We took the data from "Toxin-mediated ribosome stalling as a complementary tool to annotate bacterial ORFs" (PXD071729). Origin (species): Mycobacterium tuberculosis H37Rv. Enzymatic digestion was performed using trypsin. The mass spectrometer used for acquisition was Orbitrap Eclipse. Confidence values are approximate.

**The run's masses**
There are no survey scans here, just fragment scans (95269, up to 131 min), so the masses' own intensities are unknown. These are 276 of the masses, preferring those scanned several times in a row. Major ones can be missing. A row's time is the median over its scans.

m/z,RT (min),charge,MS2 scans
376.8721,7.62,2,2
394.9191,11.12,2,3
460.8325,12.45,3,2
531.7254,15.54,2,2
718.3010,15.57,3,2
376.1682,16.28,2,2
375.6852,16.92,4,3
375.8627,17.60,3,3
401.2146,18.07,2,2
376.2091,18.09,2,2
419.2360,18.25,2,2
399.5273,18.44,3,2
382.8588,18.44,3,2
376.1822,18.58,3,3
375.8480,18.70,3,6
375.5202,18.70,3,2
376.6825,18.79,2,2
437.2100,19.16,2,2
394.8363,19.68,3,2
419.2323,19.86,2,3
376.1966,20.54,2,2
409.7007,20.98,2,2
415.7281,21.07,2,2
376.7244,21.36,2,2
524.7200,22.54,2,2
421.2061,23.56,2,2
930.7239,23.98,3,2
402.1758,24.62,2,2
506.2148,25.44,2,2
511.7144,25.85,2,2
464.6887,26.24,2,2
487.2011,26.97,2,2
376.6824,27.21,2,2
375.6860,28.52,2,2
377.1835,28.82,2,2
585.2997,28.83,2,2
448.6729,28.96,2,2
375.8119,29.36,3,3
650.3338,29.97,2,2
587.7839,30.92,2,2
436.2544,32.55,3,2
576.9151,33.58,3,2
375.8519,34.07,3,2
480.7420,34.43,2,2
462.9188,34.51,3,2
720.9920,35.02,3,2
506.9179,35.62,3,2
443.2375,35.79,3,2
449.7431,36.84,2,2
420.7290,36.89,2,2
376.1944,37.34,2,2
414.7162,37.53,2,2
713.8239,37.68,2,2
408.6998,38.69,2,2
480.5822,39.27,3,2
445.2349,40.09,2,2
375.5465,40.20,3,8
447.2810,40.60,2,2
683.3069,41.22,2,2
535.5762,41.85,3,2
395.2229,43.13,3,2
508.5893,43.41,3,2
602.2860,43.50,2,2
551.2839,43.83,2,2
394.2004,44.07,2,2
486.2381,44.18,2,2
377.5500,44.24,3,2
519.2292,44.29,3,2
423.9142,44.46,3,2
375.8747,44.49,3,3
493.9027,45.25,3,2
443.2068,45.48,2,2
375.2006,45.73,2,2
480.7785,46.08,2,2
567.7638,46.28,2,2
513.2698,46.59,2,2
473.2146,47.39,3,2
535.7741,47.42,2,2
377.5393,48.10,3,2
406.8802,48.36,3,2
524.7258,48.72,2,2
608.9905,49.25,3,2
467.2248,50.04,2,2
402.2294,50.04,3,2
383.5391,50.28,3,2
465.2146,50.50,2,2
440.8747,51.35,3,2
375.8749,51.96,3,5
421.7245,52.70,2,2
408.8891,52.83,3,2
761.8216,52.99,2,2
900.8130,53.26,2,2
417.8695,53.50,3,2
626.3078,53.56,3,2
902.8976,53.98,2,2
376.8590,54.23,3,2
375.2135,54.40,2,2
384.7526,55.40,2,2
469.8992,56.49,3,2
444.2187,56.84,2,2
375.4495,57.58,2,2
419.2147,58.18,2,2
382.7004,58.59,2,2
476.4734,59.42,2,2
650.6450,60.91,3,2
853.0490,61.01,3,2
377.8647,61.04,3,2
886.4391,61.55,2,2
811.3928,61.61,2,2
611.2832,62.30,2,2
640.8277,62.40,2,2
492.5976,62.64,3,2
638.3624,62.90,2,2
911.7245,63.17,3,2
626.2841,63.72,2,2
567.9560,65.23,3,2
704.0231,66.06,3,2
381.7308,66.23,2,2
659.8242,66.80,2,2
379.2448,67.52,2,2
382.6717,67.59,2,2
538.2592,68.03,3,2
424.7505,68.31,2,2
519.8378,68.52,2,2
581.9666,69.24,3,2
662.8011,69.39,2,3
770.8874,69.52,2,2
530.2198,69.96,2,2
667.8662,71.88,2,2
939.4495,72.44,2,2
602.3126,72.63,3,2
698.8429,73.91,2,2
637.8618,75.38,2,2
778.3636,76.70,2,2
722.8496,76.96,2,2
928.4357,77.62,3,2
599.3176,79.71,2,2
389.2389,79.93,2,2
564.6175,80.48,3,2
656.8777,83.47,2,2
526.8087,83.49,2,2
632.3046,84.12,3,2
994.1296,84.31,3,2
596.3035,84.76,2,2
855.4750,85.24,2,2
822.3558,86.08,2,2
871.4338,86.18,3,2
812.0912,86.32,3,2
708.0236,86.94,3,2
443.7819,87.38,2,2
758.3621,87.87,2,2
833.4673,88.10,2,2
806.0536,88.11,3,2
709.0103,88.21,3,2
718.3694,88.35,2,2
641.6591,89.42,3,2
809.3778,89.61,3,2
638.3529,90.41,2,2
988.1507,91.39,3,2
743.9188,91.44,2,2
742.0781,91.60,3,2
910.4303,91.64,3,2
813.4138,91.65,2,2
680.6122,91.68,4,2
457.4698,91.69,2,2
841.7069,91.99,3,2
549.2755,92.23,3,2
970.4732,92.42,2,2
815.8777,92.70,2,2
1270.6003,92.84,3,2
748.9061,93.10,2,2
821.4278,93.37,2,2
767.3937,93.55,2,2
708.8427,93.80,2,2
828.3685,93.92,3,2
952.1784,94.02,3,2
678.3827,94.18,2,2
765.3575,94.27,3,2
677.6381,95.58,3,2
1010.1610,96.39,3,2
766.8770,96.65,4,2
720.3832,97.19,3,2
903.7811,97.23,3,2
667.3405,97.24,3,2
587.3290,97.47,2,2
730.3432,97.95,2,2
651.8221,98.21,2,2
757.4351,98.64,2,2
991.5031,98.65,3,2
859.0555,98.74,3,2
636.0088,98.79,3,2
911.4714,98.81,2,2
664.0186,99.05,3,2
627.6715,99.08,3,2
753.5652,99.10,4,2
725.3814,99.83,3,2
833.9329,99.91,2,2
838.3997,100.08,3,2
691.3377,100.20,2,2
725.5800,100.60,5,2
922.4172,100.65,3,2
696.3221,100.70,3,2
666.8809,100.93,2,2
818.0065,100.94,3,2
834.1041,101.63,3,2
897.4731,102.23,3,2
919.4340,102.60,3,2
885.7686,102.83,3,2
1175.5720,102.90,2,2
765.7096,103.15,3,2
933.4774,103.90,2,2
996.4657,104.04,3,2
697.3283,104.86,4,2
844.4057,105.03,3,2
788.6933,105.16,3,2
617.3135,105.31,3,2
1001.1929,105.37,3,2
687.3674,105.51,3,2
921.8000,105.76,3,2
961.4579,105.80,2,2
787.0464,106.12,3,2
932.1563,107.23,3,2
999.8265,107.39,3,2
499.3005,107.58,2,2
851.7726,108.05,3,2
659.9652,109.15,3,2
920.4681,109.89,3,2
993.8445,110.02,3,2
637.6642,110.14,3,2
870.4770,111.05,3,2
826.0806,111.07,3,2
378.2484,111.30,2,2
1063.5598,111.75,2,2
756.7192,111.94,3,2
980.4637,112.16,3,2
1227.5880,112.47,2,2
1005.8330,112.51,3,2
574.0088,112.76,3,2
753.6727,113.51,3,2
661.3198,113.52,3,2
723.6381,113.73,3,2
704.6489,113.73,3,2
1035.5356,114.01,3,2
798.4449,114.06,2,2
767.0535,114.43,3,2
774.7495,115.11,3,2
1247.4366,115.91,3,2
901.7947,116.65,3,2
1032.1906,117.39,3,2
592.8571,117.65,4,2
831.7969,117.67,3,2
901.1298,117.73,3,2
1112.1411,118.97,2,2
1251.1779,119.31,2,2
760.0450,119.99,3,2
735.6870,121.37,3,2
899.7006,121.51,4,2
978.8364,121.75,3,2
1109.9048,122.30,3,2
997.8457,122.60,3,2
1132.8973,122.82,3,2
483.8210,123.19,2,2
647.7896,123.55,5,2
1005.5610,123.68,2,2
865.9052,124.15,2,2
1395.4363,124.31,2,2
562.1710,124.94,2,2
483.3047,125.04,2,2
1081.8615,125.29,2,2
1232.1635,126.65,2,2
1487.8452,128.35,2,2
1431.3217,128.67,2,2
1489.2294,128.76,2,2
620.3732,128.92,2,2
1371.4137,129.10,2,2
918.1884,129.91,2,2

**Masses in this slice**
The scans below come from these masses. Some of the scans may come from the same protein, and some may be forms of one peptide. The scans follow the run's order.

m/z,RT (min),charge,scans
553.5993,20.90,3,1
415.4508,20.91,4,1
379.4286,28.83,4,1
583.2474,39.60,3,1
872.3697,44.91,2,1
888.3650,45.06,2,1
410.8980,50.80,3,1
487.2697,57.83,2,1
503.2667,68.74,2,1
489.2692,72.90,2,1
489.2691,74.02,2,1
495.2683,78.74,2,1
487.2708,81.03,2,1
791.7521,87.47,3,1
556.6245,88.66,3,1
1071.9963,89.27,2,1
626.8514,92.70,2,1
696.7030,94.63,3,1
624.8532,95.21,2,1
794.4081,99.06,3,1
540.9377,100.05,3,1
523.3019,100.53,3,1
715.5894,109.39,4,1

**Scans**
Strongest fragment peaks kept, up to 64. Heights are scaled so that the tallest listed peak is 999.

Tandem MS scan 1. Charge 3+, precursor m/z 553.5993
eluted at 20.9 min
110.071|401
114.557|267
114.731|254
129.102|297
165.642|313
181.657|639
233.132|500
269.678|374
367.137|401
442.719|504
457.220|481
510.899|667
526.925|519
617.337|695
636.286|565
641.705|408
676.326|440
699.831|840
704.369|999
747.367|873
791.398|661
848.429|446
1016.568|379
Leading candidate: M[+15.9949]IKDAEAHAEEDRK
Probability: 90%
Source protein: Chaperone protein DnaK (dnaK, P9WMJ9)
Fragment assignments: 110.07 is immonium H | 129.10 is y1-H2O | 233.13 is a2 | 442.72 is y7^2+ | 676.33 is y5 | 699.83 is y12^2+ | 747.37 is y6 | 848.43 is b8-CH4SO

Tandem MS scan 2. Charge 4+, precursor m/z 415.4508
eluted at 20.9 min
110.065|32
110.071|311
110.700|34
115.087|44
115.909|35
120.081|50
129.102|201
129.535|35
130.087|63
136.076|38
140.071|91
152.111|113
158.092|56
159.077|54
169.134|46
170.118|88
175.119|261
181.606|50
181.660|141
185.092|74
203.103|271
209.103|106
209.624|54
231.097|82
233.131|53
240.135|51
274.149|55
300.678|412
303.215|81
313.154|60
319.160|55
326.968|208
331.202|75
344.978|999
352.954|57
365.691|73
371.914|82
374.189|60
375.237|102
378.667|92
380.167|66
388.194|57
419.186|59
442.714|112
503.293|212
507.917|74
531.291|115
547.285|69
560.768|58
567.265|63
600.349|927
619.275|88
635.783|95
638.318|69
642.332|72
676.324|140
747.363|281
Same neutral mass as scan 1, in a different charge state and at about the same time. Recurring here: scan 1's y5, y6 and y7^2+.
Leading candidate: M[+15.9949]IKDAEAHAEEDRK
Probability: 99%
Source protein: Chaperone protein DnaK (dnaK, P9WMJ9)
Fragment assignments: 110.07 is immonium H | 129.10 is y1-H2O | 130.09 is y1-NH3 | 152.11 is y2^2+ | 209.62 is y3^2+ | 233.13 is a2 | 274.15 is y4^2+ | 303.22 is y2 | 319.16 is y8^3+ | 374.19 is y6^2+ | 442.71 is y7^2+ | 547.29 is y4 | 635.78 is y11^2+ | 676.32 is y5 | 747.36 is y6

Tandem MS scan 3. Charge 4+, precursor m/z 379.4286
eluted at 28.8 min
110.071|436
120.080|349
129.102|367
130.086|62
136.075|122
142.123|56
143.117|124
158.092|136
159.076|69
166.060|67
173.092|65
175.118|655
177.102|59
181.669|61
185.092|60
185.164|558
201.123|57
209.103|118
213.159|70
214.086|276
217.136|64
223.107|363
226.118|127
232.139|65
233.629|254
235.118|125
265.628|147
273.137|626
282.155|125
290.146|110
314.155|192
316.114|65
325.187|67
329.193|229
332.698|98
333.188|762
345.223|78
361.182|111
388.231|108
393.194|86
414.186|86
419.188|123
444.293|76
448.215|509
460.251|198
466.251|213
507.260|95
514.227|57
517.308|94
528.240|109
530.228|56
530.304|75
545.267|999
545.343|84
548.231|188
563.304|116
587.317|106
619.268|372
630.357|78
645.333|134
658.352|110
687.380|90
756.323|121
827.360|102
Leading candidate: MIKDAEAHAEEDR
Probability: 99%
Source protein: Chaperone protein DnaK (dnaK, P9WMJ9)
Fragment assignments: 110.07 is immonium H | 158.09 is y1-NH3 | 175.12 is y1 | 217.14 is a2 | 290.15 is y2 | 316.11 is int. DAE | 414.19 is y7^2+ | 419.19 is y3 | 514.23 is y9^2+ | 548.23 is y4 | 619.27 is y5 | 756.32 is y6 | 827.36 is y7

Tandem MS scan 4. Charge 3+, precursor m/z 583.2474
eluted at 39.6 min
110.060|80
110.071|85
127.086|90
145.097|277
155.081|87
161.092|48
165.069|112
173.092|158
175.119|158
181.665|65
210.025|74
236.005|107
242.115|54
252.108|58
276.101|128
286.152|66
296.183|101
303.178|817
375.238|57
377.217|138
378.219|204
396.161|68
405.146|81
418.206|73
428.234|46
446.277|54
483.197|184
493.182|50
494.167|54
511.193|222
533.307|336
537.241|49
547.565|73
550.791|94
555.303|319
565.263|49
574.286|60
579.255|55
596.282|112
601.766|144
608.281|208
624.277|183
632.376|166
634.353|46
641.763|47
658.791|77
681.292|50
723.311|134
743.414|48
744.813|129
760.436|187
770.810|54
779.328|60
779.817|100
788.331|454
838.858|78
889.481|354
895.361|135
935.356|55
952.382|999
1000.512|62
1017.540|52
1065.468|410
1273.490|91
Leading candidate: ATSGDNHLGGDDW[+3.9949]DQR
Probability: 90%
Source protein: Chaperone protein DnaK (dnaK, P9WMJ9)
Fragment assignments: 110.07 is immonium H | 145.10 is a2 | 155.08 is b2-H2O | 173.09 is b2 | 175.12 is y1 | 242.12 is b3-H2O | 286.15 is y2-NH3 | 303.18 is y2 | 418.21 is y3 | 601.77 is y10^2+ | 608.28 is y4 | 658.79 is y11^2+ | 723.31 is y5 | 744.81 is y13^2+ | 779.33 is b8-NH3 | 779.82 is y14-NH3^2+ | 788.33 is y14^2+ | 838.86 is y15^2+ | 895.36 is y7 | 935.36 is y8-NH3 | 952.38 is y8 | 1065.47 is y9

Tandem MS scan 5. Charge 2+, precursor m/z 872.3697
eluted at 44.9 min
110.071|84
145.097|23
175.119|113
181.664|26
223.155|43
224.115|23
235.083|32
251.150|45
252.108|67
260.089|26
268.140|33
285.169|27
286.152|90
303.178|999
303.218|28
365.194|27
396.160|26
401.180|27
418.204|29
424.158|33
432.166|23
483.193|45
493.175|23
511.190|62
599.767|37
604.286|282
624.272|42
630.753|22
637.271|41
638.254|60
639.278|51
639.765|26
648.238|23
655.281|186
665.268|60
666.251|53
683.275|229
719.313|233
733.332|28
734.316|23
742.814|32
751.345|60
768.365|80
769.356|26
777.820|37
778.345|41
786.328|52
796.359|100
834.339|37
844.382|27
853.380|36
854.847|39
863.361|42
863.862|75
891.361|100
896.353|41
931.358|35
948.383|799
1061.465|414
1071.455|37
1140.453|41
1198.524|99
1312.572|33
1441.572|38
Against scan 4, this peptide measures about 4.00 Da lighter. The peaks in common include that scan's y1, y2 and y3. Shifted by that mass: that scan's y4 to 604.29, y5 to 719.31, y7 to 891.36, y8 to 948.38, y9 to 1061.47.
Leading candidate: ATSGDNHLGGDDWDQR
Probability: 99%
Source protein: Chaperone protein DnaK (dnaK, P9WMJ9)
Fragment assignments: 110.07 is immonium H | 145.10 is a2 | 175.12 is y1 | 223.16 is int. HL-CO | 224.12 is int. NH-CO | 251.15 is int. HL | 252.11 is int. NH | 260.09 is int. SGD | 285.17 is y2-H2O | 286.15 is y2-NH3 | 303.18 is y2 | 365.19 is int. NHL | 401.18 is y3-NH3 | 418.20 is y3 | 424.16 is int. GDNH | 599.77 is y10^2+ | 604.29 is y4 | 655.28 is a7 | 665.27 is b7-H2O | 666.25 is b7-NH3 | 683.28 is b7 | 719.31 is y5 | 742.81 is y13^2+ | 768.37 is a8 | 777.82 is y14-NH3^2+ | 778.35 is b8-H2O | 786.33 is y14^2+ | 796.36 is b8 | 834.34 is y6 | 853.38 is b9 | 863.36 is precursor-H2O^2+ | 863.86 is precursor-NH3^2+ | 891.36 is y7 | 931.36 is y8-NH3 | 948.38 is y8 | 1061.47 is y9 | 1140.45 is b12 | 1198.52 is y10 | 1312.57 is y11 | 1441.57 is b14

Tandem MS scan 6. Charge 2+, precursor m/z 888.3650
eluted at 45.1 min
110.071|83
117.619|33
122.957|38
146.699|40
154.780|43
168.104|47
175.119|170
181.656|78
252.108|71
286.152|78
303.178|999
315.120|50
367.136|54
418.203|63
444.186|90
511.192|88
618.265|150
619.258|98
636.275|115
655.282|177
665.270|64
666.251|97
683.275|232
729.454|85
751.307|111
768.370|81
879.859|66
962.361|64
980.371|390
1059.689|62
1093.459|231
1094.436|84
Leading candidate: ATSGDNHLGGDDW[+31.9898]DQR
Probability: 40%
Other candidates: something unlisted 60%
Source protein: Chaperone protein DnaK (dnaK, P9WMJ9), if the peptide is right
Fragment assignments: 110.07 is immonium H | 175.12 is y1 | 252.11 is int. NH | 286.15 is y2-NH3 | 303.18 is y2 | 367.14 is int. DNH | 418.20 is y3 | 618.27 is y4-H2O | 636.28 is y4 | 655.28 is a7 | 665.27 is b7-H2O | 666.25 is b7-NH3 | 683.28 is b7 | 751.31 is y5 | 879.86 is precursor-NH3^2+ | 962.36 is y8-H2O | 980.37 is y8 | 1093.46 is y9

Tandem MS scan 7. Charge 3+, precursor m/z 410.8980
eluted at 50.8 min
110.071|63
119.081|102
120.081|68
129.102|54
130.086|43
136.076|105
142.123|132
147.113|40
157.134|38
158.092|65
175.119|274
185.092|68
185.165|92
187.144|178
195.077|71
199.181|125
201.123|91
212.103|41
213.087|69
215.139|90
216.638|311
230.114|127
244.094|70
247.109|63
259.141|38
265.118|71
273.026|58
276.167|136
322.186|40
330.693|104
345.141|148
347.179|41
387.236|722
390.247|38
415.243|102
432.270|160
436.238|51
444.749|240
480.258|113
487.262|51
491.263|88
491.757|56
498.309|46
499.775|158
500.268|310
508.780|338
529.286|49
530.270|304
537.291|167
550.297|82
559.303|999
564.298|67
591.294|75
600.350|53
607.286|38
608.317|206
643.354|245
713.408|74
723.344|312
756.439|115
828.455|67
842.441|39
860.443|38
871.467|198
Leading candidate: ITQDLLDRTR
Probability: 99%
Source protein: Chaperone protein DnaK (dnaK, P9WMJ9)
Fragment assignments: 158.09 is y1-NH3 | 175.12 is y1 | 187.14 is a2 | 212.10 is int. TQ-H2O | 215.14 is b2 | 216.64 is y3^2+ | 230.11 is int. TQ | 244.09 is int. QD | 259.14 is y2-NH3 | 276.17 is y2 | 330.69 is y5^2+ | 345.14 is int. TQD | 387.24 is y6^2+ | 415.24 is y3-NH3 | 432.27 is y3 | 436.24 is y7-NH3^2+ | 444.75 is y7^2+ | 499.78 is y8-H2O^2+ | 500.27 is y8-NH3^2+ | 508.78 is y8^2+ | 529.29 is y4-H2O | 530.27 is y4-NH3 | 550.30 is y9-H2O^2+ | 559.30 is y9^2+ | 643.35 is y5-NH3 | 756.44 is y6-NH3 | 871.47 is y7-NH3

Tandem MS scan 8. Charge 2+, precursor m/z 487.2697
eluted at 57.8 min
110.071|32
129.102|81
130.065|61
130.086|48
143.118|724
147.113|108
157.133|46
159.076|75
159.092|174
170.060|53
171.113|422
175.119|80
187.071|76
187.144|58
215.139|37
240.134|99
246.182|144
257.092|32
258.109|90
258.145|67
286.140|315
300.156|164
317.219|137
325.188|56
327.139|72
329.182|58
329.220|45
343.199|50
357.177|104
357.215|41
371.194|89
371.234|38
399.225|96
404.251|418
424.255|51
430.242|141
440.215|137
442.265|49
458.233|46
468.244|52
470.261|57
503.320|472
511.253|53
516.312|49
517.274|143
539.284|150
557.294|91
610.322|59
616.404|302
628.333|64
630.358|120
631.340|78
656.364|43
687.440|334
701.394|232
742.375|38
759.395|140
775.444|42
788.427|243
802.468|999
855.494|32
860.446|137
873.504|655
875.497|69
Leading candidate: ITQDLLDR
Probability: 90%
Source protein: Chaperone protein DnaK (dnaK, P9WMJ9)
Fragment assignments: 175.12 is y1 | 187.14 is a2 | 215.14 is b2 | 325.19 is b3-H2O | 343.20 is b3 | 371.19 is y6-H2O^2+ | 440.22 is b4-H2O | 516.31 is y4 | 631.34 is y5 | 742.38 is y6-NH3 | 759.40 is y6 | 860.45 is y7
Probable second peptide in the scan: VADAIVSAVK (2+, m/z 486.79): 147.11 is y1 | 171.11 is b2 | 246.18 is y2 | 286.14 is b3 | 317.22 is y3 | 357.18 is b4 | 404.25 is y4 | 470.26 is b5 | 503.32 is y5 | 616.40 is y6 | 656.36 is b7 | 687.44 is y7 | 802.47 is y8 | 873.50 is y9

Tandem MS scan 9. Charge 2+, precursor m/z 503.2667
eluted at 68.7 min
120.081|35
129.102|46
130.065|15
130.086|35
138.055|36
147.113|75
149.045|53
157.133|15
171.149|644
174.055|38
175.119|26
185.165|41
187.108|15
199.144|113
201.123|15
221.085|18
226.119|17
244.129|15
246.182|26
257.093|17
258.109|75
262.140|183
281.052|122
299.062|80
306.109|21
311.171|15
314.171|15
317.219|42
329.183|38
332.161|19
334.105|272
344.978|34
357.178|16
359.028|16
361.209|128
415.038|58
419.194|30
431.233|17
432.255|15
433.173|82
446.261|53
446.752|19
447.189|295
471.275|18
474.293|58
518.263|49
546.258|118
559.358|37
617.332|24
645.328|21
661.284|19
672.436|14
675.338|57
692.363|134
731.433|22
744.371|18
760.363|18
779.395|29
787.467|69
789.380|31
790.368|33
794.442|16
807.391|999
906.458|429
Leading candidate: VVDW[+31.9898]LVDK
Probability: 90%
Source protein: Chaperone protein DnaK (dnaK, P9WMJ9)
Fragment assignments: 129.10 is y1-H2O | 130.09 is y1-NH3 | 147.11 is y1 | 171.15 is a2 | 199.14 is b2 | 244.13 is y2-H2O | 262.14 is y2 | 306.11 is int. DW[+31.9898]-CO | 314.17 is b3 | 332.16 is int. W[+31.9898]L | 334.11 is int. DW[+31.9898] | 361.21 is y3 | 431.23 is int. W[+31.9898]LV | 433.17 is int. VDW[+31.9898] | 447.19 is int. DW[+31.9898]L | 474.29 is y4 | 546.26 is int. VDW[+31.9898]L | 617.33 is a5 | 645.33 is b5 | 675.34 is y5-NH3 | 692.36 is y5 | 789.38 is y6-H2O | 790.37 is y6-NH3 | 807.39 is y6 | 906.46 is y7

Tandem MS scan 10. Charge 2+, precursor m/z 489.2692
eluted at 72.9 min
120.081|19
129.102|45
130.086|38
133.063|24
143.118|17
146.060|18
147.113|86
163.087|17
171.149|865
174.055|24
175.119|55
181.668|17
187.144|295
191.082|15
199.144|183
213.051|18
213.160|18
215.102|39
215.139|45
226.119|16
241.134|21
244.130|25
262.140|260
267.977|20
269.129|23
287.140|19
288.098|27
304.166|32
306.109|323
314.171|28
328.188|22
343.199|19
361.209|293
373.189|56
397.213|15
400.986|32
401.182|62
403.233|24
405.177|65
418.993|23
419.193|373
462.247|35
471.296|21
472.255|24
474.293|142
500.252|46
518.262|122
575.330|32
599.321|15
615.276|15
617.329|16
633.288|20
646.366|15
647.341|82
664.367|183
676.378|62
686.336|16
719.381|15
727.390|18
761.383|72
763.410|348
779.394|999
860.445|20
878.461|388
Compared with scan 9, this peptide measures about 28.00 Da lighter. The peaks in common include scan 9's b2, b3, y1, y2, y3 and y4. Moved by the same mass: that scan's b5 to 617.33, y5 to 664.37, y6 to 779.39, y7 to 878.46.
Leading candidate: VVDW[+3.9949]LVDK
Probability: 90%
Source protein: Chaperone protein DnaK (dnaK, P9WMJ9)
Fragment assignments: 129.10 is y1-H2O | 130.09 is y1-NH3 | 147.11 is y1 | 171.15 is a2 | 199.14 is b2 | 213.16 is int. LV | 215.10 is int. VD | 244.13 is y2-H2O | 262.14 is y2 | 304.17 is int. W[+3.9949]L | 306.11 is int. DW[+3.9949] | 314.17 is b3 | 328.19 is int. LVD | 343.20 is y3-H2O | 361.21 is y3 | 403.23 is int. W[+3.9949]LV | 405.18 is int. VDW[+3.9949] | 419.19 is int. DW[+3.9949]L | 474.29 is y4 | 518.26 is int. VDW[+3.9949]L | 599.32 is b5-H2O | 617.33 is b5 | 647.34 is y5-NH3 | 664.37 is y5 | 761.38 is y6-H2O | 779.39 is y6 | 860.45 is y7-H2O | 878.46 is y7

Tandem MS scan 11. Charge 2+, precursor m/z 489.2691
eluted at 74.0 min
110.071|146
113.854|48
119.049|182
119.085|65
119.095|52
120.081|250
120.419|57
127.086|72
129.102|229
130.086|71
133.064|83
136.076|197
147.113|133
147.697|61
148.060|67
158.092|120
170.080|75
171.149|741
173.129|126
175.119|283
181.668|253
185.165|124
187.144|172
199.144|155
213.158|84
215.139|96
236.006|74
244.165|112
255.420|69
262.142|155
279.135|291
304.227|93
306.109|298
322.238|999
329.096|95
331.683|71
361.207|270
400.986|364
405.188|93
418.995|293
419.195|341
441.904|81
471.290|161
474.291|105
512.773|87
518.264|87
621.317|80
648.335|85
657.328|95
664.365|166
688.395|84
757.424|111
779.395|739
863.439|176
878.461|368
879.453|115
The same precursor as scan 10. Shared peaks include scan 10's b2, y1, y2, y3, y4, y5, y6 and y7.
Leading candidate: VVDW[+3.9949]LVDK
Probability: 90%
Source protein: Chaperone protein DnaK (dnaK, P9WMJ9)
Fragment assignments: 129.10 is y1-H2O | 130.09 is y1-NH3 | 147.11 is y1 | 171.15 is a2 | 199.14 is b2 | 262.14 is y2 | 361.21 is y3 | 419.20 is int. DW[+3.9949]L | 474.29 is y4 | 518.26 is int. VDW[+3.9949]L | 664.37 is y5 | 779.40 is y6 | 878.46 is y7

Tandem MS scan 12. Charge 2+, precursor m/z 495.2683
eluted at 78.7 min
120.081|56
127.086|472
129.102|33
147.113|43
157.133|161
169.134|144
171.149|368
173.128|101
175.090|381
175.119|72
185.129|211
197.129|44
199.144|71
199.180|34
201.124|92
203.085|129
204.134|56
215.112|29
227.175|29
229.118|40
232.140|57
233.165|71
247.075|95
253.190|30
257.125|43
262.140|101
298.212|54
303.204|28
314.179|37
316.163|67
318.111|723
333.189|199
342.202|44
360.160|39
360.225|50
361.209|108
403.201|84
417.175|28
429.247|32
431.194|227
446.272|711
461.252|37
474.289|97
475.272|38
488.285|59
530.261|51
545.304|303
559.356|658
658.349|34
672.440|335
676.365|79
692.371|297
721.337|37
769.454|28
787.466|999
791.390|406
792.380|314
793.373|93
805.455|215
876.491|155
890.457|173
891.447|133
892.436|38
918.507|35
Leading candidate: VVDW[+15.9949]LVDK
Probability: 40%
Other candidates: something unlisted 60%
Source protein: Chaperone protein DnaK (dnaK, P9WMJ9), if the peptide is right
Fragment assignments: 129.10 is y1-H2O | 147.11 is y1 | 171.15 is a2 | 199.14 is b2 | 262.14 is y2 | 361.21 is y3 | 474.29 is y4 | 658.35 is y5-H2O | 676.37 is y5 | 791.39 is y6 | 890.46 is y7

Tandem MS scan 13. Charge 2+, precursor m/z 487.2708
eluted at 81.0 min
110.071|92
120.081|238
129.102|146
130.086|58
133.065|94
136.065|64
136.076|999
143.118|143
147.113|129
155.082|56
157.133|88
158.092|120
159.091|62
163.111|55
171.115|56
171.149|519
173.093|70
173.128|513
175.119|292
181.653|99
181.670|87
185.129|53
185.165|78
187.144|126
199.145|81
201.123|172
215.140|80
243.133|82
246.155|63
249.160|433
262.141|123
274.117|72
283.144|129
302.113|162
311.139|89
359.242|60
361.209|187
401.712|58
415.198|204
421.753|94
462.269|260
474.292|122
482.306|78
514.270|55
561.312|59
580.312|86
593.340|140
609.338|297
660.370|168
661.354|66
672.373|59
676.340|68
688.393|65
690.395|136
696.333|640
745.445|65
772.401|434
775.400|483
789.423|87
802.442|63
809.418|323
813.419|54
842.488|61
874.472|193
Relative to scan 11, this peptide measures about 4.00 Da lighter. The peaks in common include that scan's b2, y1, y2, y3 and y4. Moved by the same mass: that scan's y5 to 660.37, y6 to 775.40, y7 to 874.47.
Leading candidate: VVDWLVDK
Probability: 99%
Source protein: Chaperone protein DnaK (dnaK, P9WMJ9)
Fragment assignments: 129.10 is y1-H2O | 130.09 is y1-NH3 | 147.11 is y1 | 159.09 is immonium W | 171.15 is a2 | 199.15 is b2 | 262.14 is y2 | 361.21 is y3 | 415.20 is int. DWL | 474.29 is y4 | 514.27 is int. VDWL | 660.37 is y5 | 775.40 is y6 | 809.42 is b7-H2O | 874.47 is y7

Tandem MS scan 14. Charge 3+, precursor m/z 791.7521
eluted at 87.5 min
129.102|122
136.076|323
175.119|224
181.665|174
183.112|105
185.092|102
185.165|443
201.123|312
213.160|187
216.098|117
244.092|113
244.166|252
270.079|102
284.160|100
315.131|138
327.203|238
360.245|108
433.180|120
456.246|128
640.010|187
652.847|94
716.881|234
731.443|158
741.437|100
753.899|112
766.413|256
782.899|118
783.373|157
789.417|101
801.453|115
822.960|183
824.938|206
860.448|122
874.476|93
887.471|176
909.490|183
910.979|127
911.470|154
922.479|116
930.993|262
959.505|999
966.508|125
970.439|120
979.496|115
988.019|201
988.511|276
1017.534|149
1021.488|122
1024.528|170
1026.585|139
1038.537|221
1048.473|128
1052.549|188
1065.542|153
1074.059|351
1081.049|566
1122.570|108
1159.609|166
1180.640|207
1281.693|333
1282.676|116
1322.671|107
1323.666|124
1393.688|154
Leading candidate: IVNEPTAAALAYGLDKGEKEQR
Probability: 99%
Source protein: Chaperone protein DnaK (dnaK, P9WMJ9)
Fragment assignments: 136.08 is immonium Y | 175.12 is y1 | 185.17 is a2 | 213.16 is b2 | 327.20 is b3 | 456.25 is b4 | 753.90 is y13^2+ | 789.42 is y14^2+ | 824.94 is y15^2+ | 860.45 is y16^2+ | 874.48 is y7 | 910.98 is y17^2+ | 959.51 is y18^2+ | 1081.05 is y20^2+ | 1159.61 is y10 | 1322.67 is y11 | 1323.67 is y11 iso1

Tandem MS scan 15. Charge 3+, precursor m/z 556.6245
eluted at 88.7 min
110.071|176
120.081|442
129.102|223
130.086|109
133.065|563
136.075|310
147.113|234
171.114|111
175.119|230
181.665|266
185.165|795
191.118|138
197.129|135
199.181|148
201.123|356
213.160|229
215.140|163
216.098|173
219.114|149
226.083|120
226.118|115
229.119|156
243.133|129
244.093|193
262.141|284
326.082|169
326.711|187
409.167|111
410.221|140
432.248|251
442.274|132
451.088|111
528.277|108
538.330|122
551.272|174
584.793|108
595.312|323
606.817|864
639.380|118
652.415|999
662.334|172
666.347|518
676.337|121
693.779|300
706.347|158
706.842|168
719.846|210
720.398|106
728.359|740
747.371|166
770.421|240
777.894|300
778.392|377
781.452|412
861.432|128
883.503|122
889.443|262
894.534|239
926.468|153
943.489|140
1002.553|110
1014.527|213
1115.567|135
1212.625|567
Leading candidate: no confident match

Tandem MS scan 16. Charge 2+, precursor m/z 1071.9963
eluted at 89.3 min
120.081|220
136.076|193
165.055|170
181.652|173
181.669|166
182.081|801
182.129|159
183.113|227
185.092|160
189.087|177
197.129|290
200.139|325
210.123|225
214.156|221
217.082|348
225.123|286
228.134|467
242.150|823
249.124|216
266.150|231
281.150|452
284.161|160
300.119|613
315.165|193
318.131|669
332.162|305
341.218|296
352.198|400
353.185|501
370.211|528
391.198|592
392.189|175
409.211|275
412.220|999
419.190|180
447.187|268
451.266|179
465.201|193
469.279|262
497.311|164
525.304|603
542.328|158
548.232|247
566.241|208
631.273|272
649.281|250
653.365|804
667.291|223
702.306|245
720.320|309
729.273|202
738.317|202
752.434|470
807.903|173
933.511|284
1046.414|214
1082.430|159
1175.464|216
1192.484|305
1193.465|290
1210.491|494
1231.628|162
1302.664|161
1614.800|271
Leading candidate: SETFTTADDNQPSVQIQVY
Probability: 99%
Source protein: Chaperone protein DnaK (dnaK, P9WMJ9)
Fragment assignments: 120.08 is immonium F | 136.08 is immonium Y | 182.08 is y1 | 189.09 is a2 | 217.08 is b2 | 266.15 is int. PSV-H2O | 281.15 is y2 | 284.16 is int. PSV | 300.12 is b3-H2O | 315.17 is int. SVQ | 318.13 is b3 | 341.22 is int. VQI | 370.21 is int. QIQ | 391.20 is y3-H2O | 392.19 is y3-NH3 | 409.21 is y3 | 412.22 is int. QPSV | 447.19 is b4-H2O | 465.20 is b4 | 469.28 is int. VQIQ | 525.30 is int. PSVQI | 548.23 is b5-H2O | 566.24 is b5 | 649.28 is b6-H2O | 653.37 is int. PSVQIQ | 667.29 is b6 | 720.32 is b7-H2O | 738.32 is b7 | 933.51 is y8 | 1082.43 is b10 | 1192.48 is b11-H2O | 1193.47 is b11-NH3 | 1210.49 is b11

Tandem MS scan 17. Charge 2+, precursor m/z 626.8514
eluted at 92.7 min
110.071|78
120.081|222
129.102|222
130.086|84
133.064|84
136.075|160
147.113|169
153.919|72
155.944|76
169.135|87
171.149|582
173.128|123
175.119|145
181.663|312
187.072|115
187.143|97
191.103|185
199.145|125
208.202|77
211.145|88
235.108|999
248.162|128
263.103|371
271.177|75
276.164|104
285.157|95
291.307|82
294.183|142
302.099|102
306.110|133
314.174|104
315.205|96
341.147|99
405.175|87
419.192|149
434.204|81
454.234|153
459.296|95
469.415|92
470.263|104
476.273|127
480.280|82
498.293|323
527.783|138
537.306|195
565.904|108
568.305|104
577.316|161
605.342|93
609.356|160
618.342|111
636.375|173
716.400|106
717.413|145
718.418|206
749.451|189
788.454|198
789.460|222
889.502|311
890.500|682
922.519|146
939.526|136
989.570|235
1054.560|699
Compared with scan 10, this peptide measures about 275.16 Da heavier. The peaks in common include scan 10's b2, b3 and y1. Shifted by that mass: that scan's y2 to 537.31 (y4 here), y3 to 636.38 (y5 here), y4 to 749.45 (y6 here), y5 to 939.53 (y7 here), y6 to 1054.56 (y8 here).
Leading candidate: VVDW[+3.9949]LVDKFK
Probability: 90%
Source protein: Chaperone protein DnaK (dnaK, P9WMJ9)
Fragment assignments: 120.08 is immonium F | 129.10 is y1-H2O | 130.09 is y1-NH3 | 147.11 is y1 | 171.15 is a2 | 199.15 is b2 | 294.18 is y2 | 314.17 is b3 | 405.18 is int. VDW[+3.9949] | 419.19 is int. DW[+3.9949]L | 470.26 is y7^2+ | 527.78 is y8^2+ | 537.31 is y4 | 568.31 is y9-H2O^2+ | 577.32 is y9^2+ | 618.34 is precursor-NH3^2+ | 636.38 is y5 | 716.40 is b6 | 749.45 is y6 | 922.52 is y7-NH3 | 939.53 is y7 | 1054.56 is y8

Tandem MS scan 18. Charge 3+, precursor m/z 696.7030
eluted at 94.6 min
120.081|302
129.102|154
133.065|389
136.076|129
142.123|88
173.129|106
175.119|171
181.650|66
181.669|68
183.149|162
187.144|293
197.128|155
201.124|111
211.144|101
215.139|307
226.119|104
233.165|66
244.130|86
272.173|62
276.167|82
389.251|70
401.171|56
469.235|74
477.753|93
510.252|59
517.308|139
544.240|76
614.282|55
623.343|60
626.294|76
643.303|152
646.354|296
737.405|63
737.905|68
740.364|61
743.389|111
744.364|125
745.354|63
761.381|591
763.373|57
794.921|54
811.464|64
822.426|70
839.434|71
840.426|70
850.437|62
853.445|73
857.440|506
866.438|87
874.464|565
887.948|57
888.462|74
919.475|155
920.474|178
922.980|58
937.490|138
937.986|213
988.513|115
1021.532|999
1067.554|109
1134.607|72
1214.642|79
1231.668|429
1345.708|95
Leading candidate: ITVDADKNPLFLDEQLTR
Probability: 99%
Source protein: Chaperone protein DnaK (dnaK, P9WMJ9)
Fragment assignments: 120.08 is immonium F | 173.13 is int. TV-CO | 175.12 is y1 | 183.15 is int. PL-CO | 187.14 is a2 | 197.13 is b2-H2O | 201.12 is int. TV | 211.14 is int. PL | 215.14 is b2 | 244.13 is int. DK | 276.17 is y2 | 389.25 is y3 | 469.24 is b9-NH3^2+ | 477.75 is b9^2+ | 517.31 is y4 | 646.35 is y5 | 737.41 is y12^2+ | 737.91 is y12^2+ iso1 | 743.39 is b7 | 744.36 is y6-NH3 | 761.38 is y6 | 794.92 is y13^2+ | 839.43 is b8-H2O | 850.44 is b15^2+ | 857.44 is b8 | 874.46 is y7 | 887.95 is y15^2+ | 937.49 is y16^2+ | 937.99 is y16^2+ iso1 | 1021.53 is y8 | 1134.61 is y9 | 1214.64 is b11 | 1231.67 is y10 | 1345.71 is y11

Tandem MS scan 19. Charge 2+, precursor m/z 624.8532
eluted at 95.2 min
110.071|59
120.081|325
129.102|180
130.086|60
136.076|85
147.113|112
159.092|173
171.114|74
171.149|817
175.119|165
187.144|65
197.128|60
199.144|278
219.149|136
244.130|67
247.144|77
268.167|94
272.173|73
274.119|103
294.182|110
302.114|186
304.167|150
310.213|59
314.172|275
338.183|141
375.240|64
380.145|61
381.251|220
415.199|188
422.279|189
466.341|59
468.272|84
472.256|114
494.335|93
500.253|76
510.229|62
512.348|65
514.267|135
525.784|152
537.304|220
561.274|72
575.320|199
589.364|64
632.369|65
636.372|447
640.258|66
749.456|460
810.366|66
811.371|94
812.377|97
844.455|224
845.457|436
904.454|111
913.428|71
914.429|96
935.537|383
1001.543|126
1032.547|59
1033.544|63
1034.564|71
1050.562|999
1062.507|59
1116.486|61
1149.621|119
Relative to scan 17, this peptide measures about 4.00 Da lighter. The peaks in common include scan 17's b2, b3, y1, y2, y4, y5 and y6. Moved by the same mass, divided by the ion's charge: scan 17's y7 to 935.54, y7^2+ to 468.27, y8 to 1050.56, y8^2+ to 525.78, y9^2+ to 575.32.
Leading candidate: VVDWLVDKFK
Probability: 99%
Source protein: Chaperone protein DnaK (dnaK, P9WMJ9)
Fragment assignments: 120.08 is immonium F | 129.10 is y1-H2O | 130.09 is y1-NH3 | 147.11 is y1 | 159.09 is immonium W | 171.15 is a2 | 199.14 is b2 | 244.13 is int. DK | 274.12 is int. DW-CO | 294.18 is y2 | 302.11 is int. DW | 314.17 is b3 | 415.20 is int. DWL | 422.28 is y3 | 468.27 is y7^2+ | 472.26 is a4 | 500.25 is b4 | 514.27 is int. VDWL | 525.78 is y8^2+ | 537.30 is y4 | 575.32 is y9^2+ | 636.37 is y5 | 749.46 is y6 | 935.54 is y7 | 1032.55 is y8-H2O | 1033.54 is y8-NH3 | 1050.56 is y8

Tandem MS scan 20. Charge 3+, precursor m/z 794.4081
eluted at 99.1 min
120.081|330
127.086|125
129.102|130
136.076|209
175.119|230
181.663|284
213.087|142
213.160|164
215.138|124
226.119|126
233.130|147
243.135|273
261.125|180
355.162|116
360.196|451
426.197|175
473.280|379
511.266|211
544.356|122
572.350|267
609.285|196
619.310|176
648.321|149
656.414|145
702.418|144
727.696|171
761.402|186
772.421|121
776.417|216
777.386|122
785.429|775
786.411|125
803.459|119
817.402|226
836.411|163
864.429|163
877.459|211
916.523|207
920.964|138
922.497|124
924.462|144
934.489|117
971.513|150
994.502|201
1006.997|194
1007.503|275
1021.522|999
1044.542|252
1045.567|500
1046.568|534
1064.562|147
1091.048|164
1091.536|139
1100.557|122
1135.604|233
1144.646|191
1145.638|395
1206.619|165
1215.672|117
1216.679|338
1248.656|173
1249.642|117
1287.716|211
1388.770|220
Leading candidate: IELSSSQSTSINLPYITVDADK
Probability: 90%
Source protein: Chaperone protein DnaK (dnaK, P9WMJ9)
Fragment assignments: 129.10 is y1-H2O | 136.08 is immonium Y | 215.14 is a2 | 243.14 is b2 | 511.27 is y9^2+ | 648.32 is y6 | 761.40 is y7 | 924.46 is y8 | 1021.52 is y9 | 1248.66 is y11

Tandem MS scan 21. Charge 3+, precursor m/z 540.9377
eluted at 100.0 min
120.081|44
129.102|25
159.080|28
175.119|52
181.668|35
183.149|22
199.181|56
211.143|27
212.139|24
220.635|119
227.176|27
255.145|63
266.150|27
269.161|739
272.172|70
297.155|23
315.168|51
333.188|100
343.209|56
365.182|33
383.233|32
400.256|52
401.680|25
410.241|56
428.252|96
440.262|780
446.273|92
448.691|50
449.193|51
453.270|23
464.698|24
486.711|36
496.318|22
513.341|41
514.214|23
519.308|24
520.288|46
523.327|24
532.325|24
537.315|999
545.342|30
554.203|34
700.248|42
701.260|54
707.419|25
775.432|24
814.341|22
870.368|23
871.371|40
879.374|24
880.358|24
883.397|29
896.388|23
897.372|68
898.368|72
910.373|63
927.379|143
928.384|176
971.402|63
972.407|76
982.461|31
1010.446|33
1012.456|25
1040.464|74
Leading candidate: LLGSFELTGIPPAPR with an iron(III) ion in place of three protons (+52.911 Da) (unlocalised)
Probability: 90%
Source protein: Chaperone protein DnaK (dnaK, P9WMJ9)
Fragment assignments: 120.08 is immonium F | 175.12 is y1 | 183.15 is int. IP-CO | 199.18 is a2 | 211.14 is int. IP | 220.64 is y4^2+ | 227.18 is b2 | 255.15 is y2-NH3 | 266.15 is int. PPA | 269.16 is y5^2+ | 272.17 is y2 | 343.21 is y3 | 440.26 is y4 | 520.29 is y5-NH3 | 537.32 is y5 | 700.25 is b6 | 707.42 is y7 | 971.40 is b9 | 972.41 is b9 iso1

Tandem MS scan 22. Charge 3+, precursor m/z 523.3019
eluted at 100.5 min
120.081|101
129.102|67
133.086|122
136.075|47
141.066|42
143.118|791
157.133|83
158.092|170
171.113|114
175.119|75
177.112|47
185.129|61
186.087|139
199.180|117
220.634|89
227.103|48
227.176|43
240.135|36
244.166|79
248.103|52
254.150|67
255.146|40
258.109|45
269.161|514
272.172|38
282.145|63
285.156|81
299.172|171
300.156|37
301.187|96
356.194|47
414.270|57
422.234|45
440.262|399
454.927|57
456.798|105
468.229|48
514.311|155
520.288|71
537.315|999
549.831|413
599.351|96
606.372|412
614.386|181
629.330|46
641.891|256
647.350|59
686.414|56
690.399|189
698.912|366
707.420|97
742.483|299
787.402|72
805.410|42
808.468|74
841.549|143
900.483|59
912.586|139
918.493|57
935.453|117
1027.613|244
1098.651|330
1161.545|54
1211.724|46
Relative to scan 21, this peptide measures about 52.91 Da lighter. The peaks in common include scan 21's b2, y1, y2, y4, y4^2+, y5, y5^2+ and y7. Moved by the same mass: scan 21's b9 to 918.49.
Leading candidate: LLGSFELTGIPPAPR
Probability: 99%
Source protein: Chaperone protein DnaK (dnaK, P9WMJ9)
Fragment assignments: 120.08 is immonium F | 158.09 is y1-NH3 | 175.12 is y1 | 199.18 is a2 | 220.63 is y4^2+ | 227.18 is b2 | 255.15 is y2-NH3 | 269.16 is y5^2+ | 272.17 is y2 | 440.26 is y4 | 520.29 is y5-NH3 | 537.32 is y5 | 629.33 is b6-H2O | 690.40 is y7-NH3 | 707.42 is y7 | 808.47 is y8 | 900.48 is b9-H2O | 918.49 is b9
Probable second peptide in the scan: GLNALADAVKVTLGPK (3+, m/z 522.98): 171.11 is b2 | 244.17 is y2 | 285.16 is b3 | 301.19 is y3 | 356.19 is b4 | 414.27 is y4 | 614.39 is y6 | 742.48 is y7 | 841.55 is y8 | 912.59 is y9 | 1027.61 is y10 | 1098.65 is y11

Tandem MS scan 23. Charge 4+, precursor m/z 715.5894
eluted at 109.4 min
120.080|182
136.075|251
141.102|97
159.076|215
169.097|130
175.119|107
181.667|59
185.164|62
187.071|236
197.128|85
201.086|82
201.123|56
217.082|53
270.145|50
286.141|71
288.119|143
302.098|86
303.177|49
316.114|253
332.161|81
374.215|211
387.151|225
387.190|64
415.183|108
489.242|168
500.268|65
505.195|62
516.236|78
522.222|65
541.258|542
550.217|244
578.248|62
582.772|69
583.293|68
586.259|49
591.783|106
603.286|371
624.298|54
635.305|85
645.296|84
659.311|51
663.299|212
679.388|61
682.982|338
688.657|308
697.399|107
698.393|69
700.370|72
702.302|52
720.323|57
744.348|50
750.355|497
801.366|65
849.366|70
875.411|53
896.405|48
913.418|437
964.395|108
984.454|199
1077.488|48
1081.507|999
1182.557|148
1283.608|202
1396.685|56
Leading candidate: DAEAYLGEDITDAVITTPAYFNDAQR
Probability: 99%
Source protein: Chaperone protein DnaK (dnaK, P9WMJ9)
Fragment assignments: 120.08 is immonium F | 136.08 is immonium Y | 141.10 is int. PA-CO | 159.08 is a2 | 169.10 is int. PA | 175.12 is y1 | 187.07 is b2 | 201.09 is int. AE | 217.08 is int. TD | 270.15 is int. TPA | 286.14 is int. DAV | 288.12 is a3 | 302.10 is int. GED | 303.18 is y2 | 316.11 is b3 | 332.16 is int. PAY | 374.22 is y3 | 387.15 is b4 | 387.19 is int. TDAV | 415.18 is int. LGED | 489.24 is y4 | 522.22 is a5 | 541.26 is y9^2+ | 550.22 is b5 | 582.77 is y10-H2O^2+ | 586.26 is y5-NH3 | 591.78 is y10^2+ | 603.29 is y5 | 635.31 is a6 | 645.30 is b6-H2O | 663.30 is b6 | 702.30 is b7-H2O | 720.32 is b7 | 750.36 is y6 | 849.37 is b8 | 913.42 is y7 | 964.40 is b9 | 984.45 is y8 | 1077.49 is b10 | 1081.51 is y9 | 1182.56 is y10 | 1283.61 is y11 | 1396.69 is y12

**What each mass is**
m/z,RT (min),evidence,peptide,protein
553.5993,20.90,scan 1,M[+15.9949]IKDAEAHAEEDRK,dnaK
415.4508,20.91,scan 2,M[+15.9949]IKDAEAHAEEDRK,dnaK
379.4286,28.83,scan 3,MIKDAEAHAEEDR,dnaK
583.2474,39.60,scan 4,ATSGDNHLGGDDW[+3.9949]DQR,dnaK
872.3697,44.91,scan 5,ATSGDNHLGGDDWDQR,dnaK
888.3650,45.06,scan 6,ATSGDNHLGGDDW[+31.9898]DQR (only a guess),"dnaK, if the peptide is right"
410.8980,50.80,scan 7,ITQDLLDRTR,dnaK
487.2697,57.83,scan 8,ITQDLLDR,dnaK
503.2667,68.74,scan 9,VVDW[+31.9898]LVDK,dnaK
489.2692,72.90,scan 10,VVDW[+3.9949]LVDK,dnaK
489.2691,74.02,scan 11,VVDW[+3.9949]LVDK,dnaK
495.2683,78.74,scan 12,VVDW[+15.9949]LVDK (only a guess),"dnaK, if the peptide is right"
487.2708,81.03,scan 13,VVDWLVDK,dnaK
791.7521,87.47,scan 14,IVNEPTAAALAYGLDKGEKEQR,dnaK
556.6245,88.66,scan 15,unknown,-
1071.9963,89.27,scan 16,SETFTTADDNQPSVQIQVY,dnaK
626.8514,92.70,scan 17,VVDW[+3.9949]LVDKFK,dnaK
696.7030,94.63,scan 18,ITVDADKNPLFLDEQLTR,dnaK
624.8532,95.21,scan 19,VVDWLVDKFK,dnaK
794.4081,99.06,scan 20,IELSSSQSTSINLPYITVDADK,dnaK
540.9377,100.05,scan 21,"LLGSFELTGIPPAPR plus an iron(III) ion in place of three protons (+52.911 Da), site not determined",dnaK
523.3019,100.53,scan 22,LLGSFELTGIPPAPR,dnaK
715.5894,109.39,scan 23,DAEAYLGEDITDAVITTPAYFNDAQR,dnaK

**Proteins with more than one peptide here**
- Scans 1, 2, 3, 4, 5, 7, 8, 9, 10, 11, 13, 14, 16, 17, 18, 19, 20, 21, 22 and 23: 13 peptides of Chaperone protein DnaK (dnaK, P9WMJ9). These scans cover residues 102-127, 144-165, 192-217, 243-275, 281-290, 397-415, 427-441 and 489-502 of its 625 residues. Scans 6 and 12 may belong here too.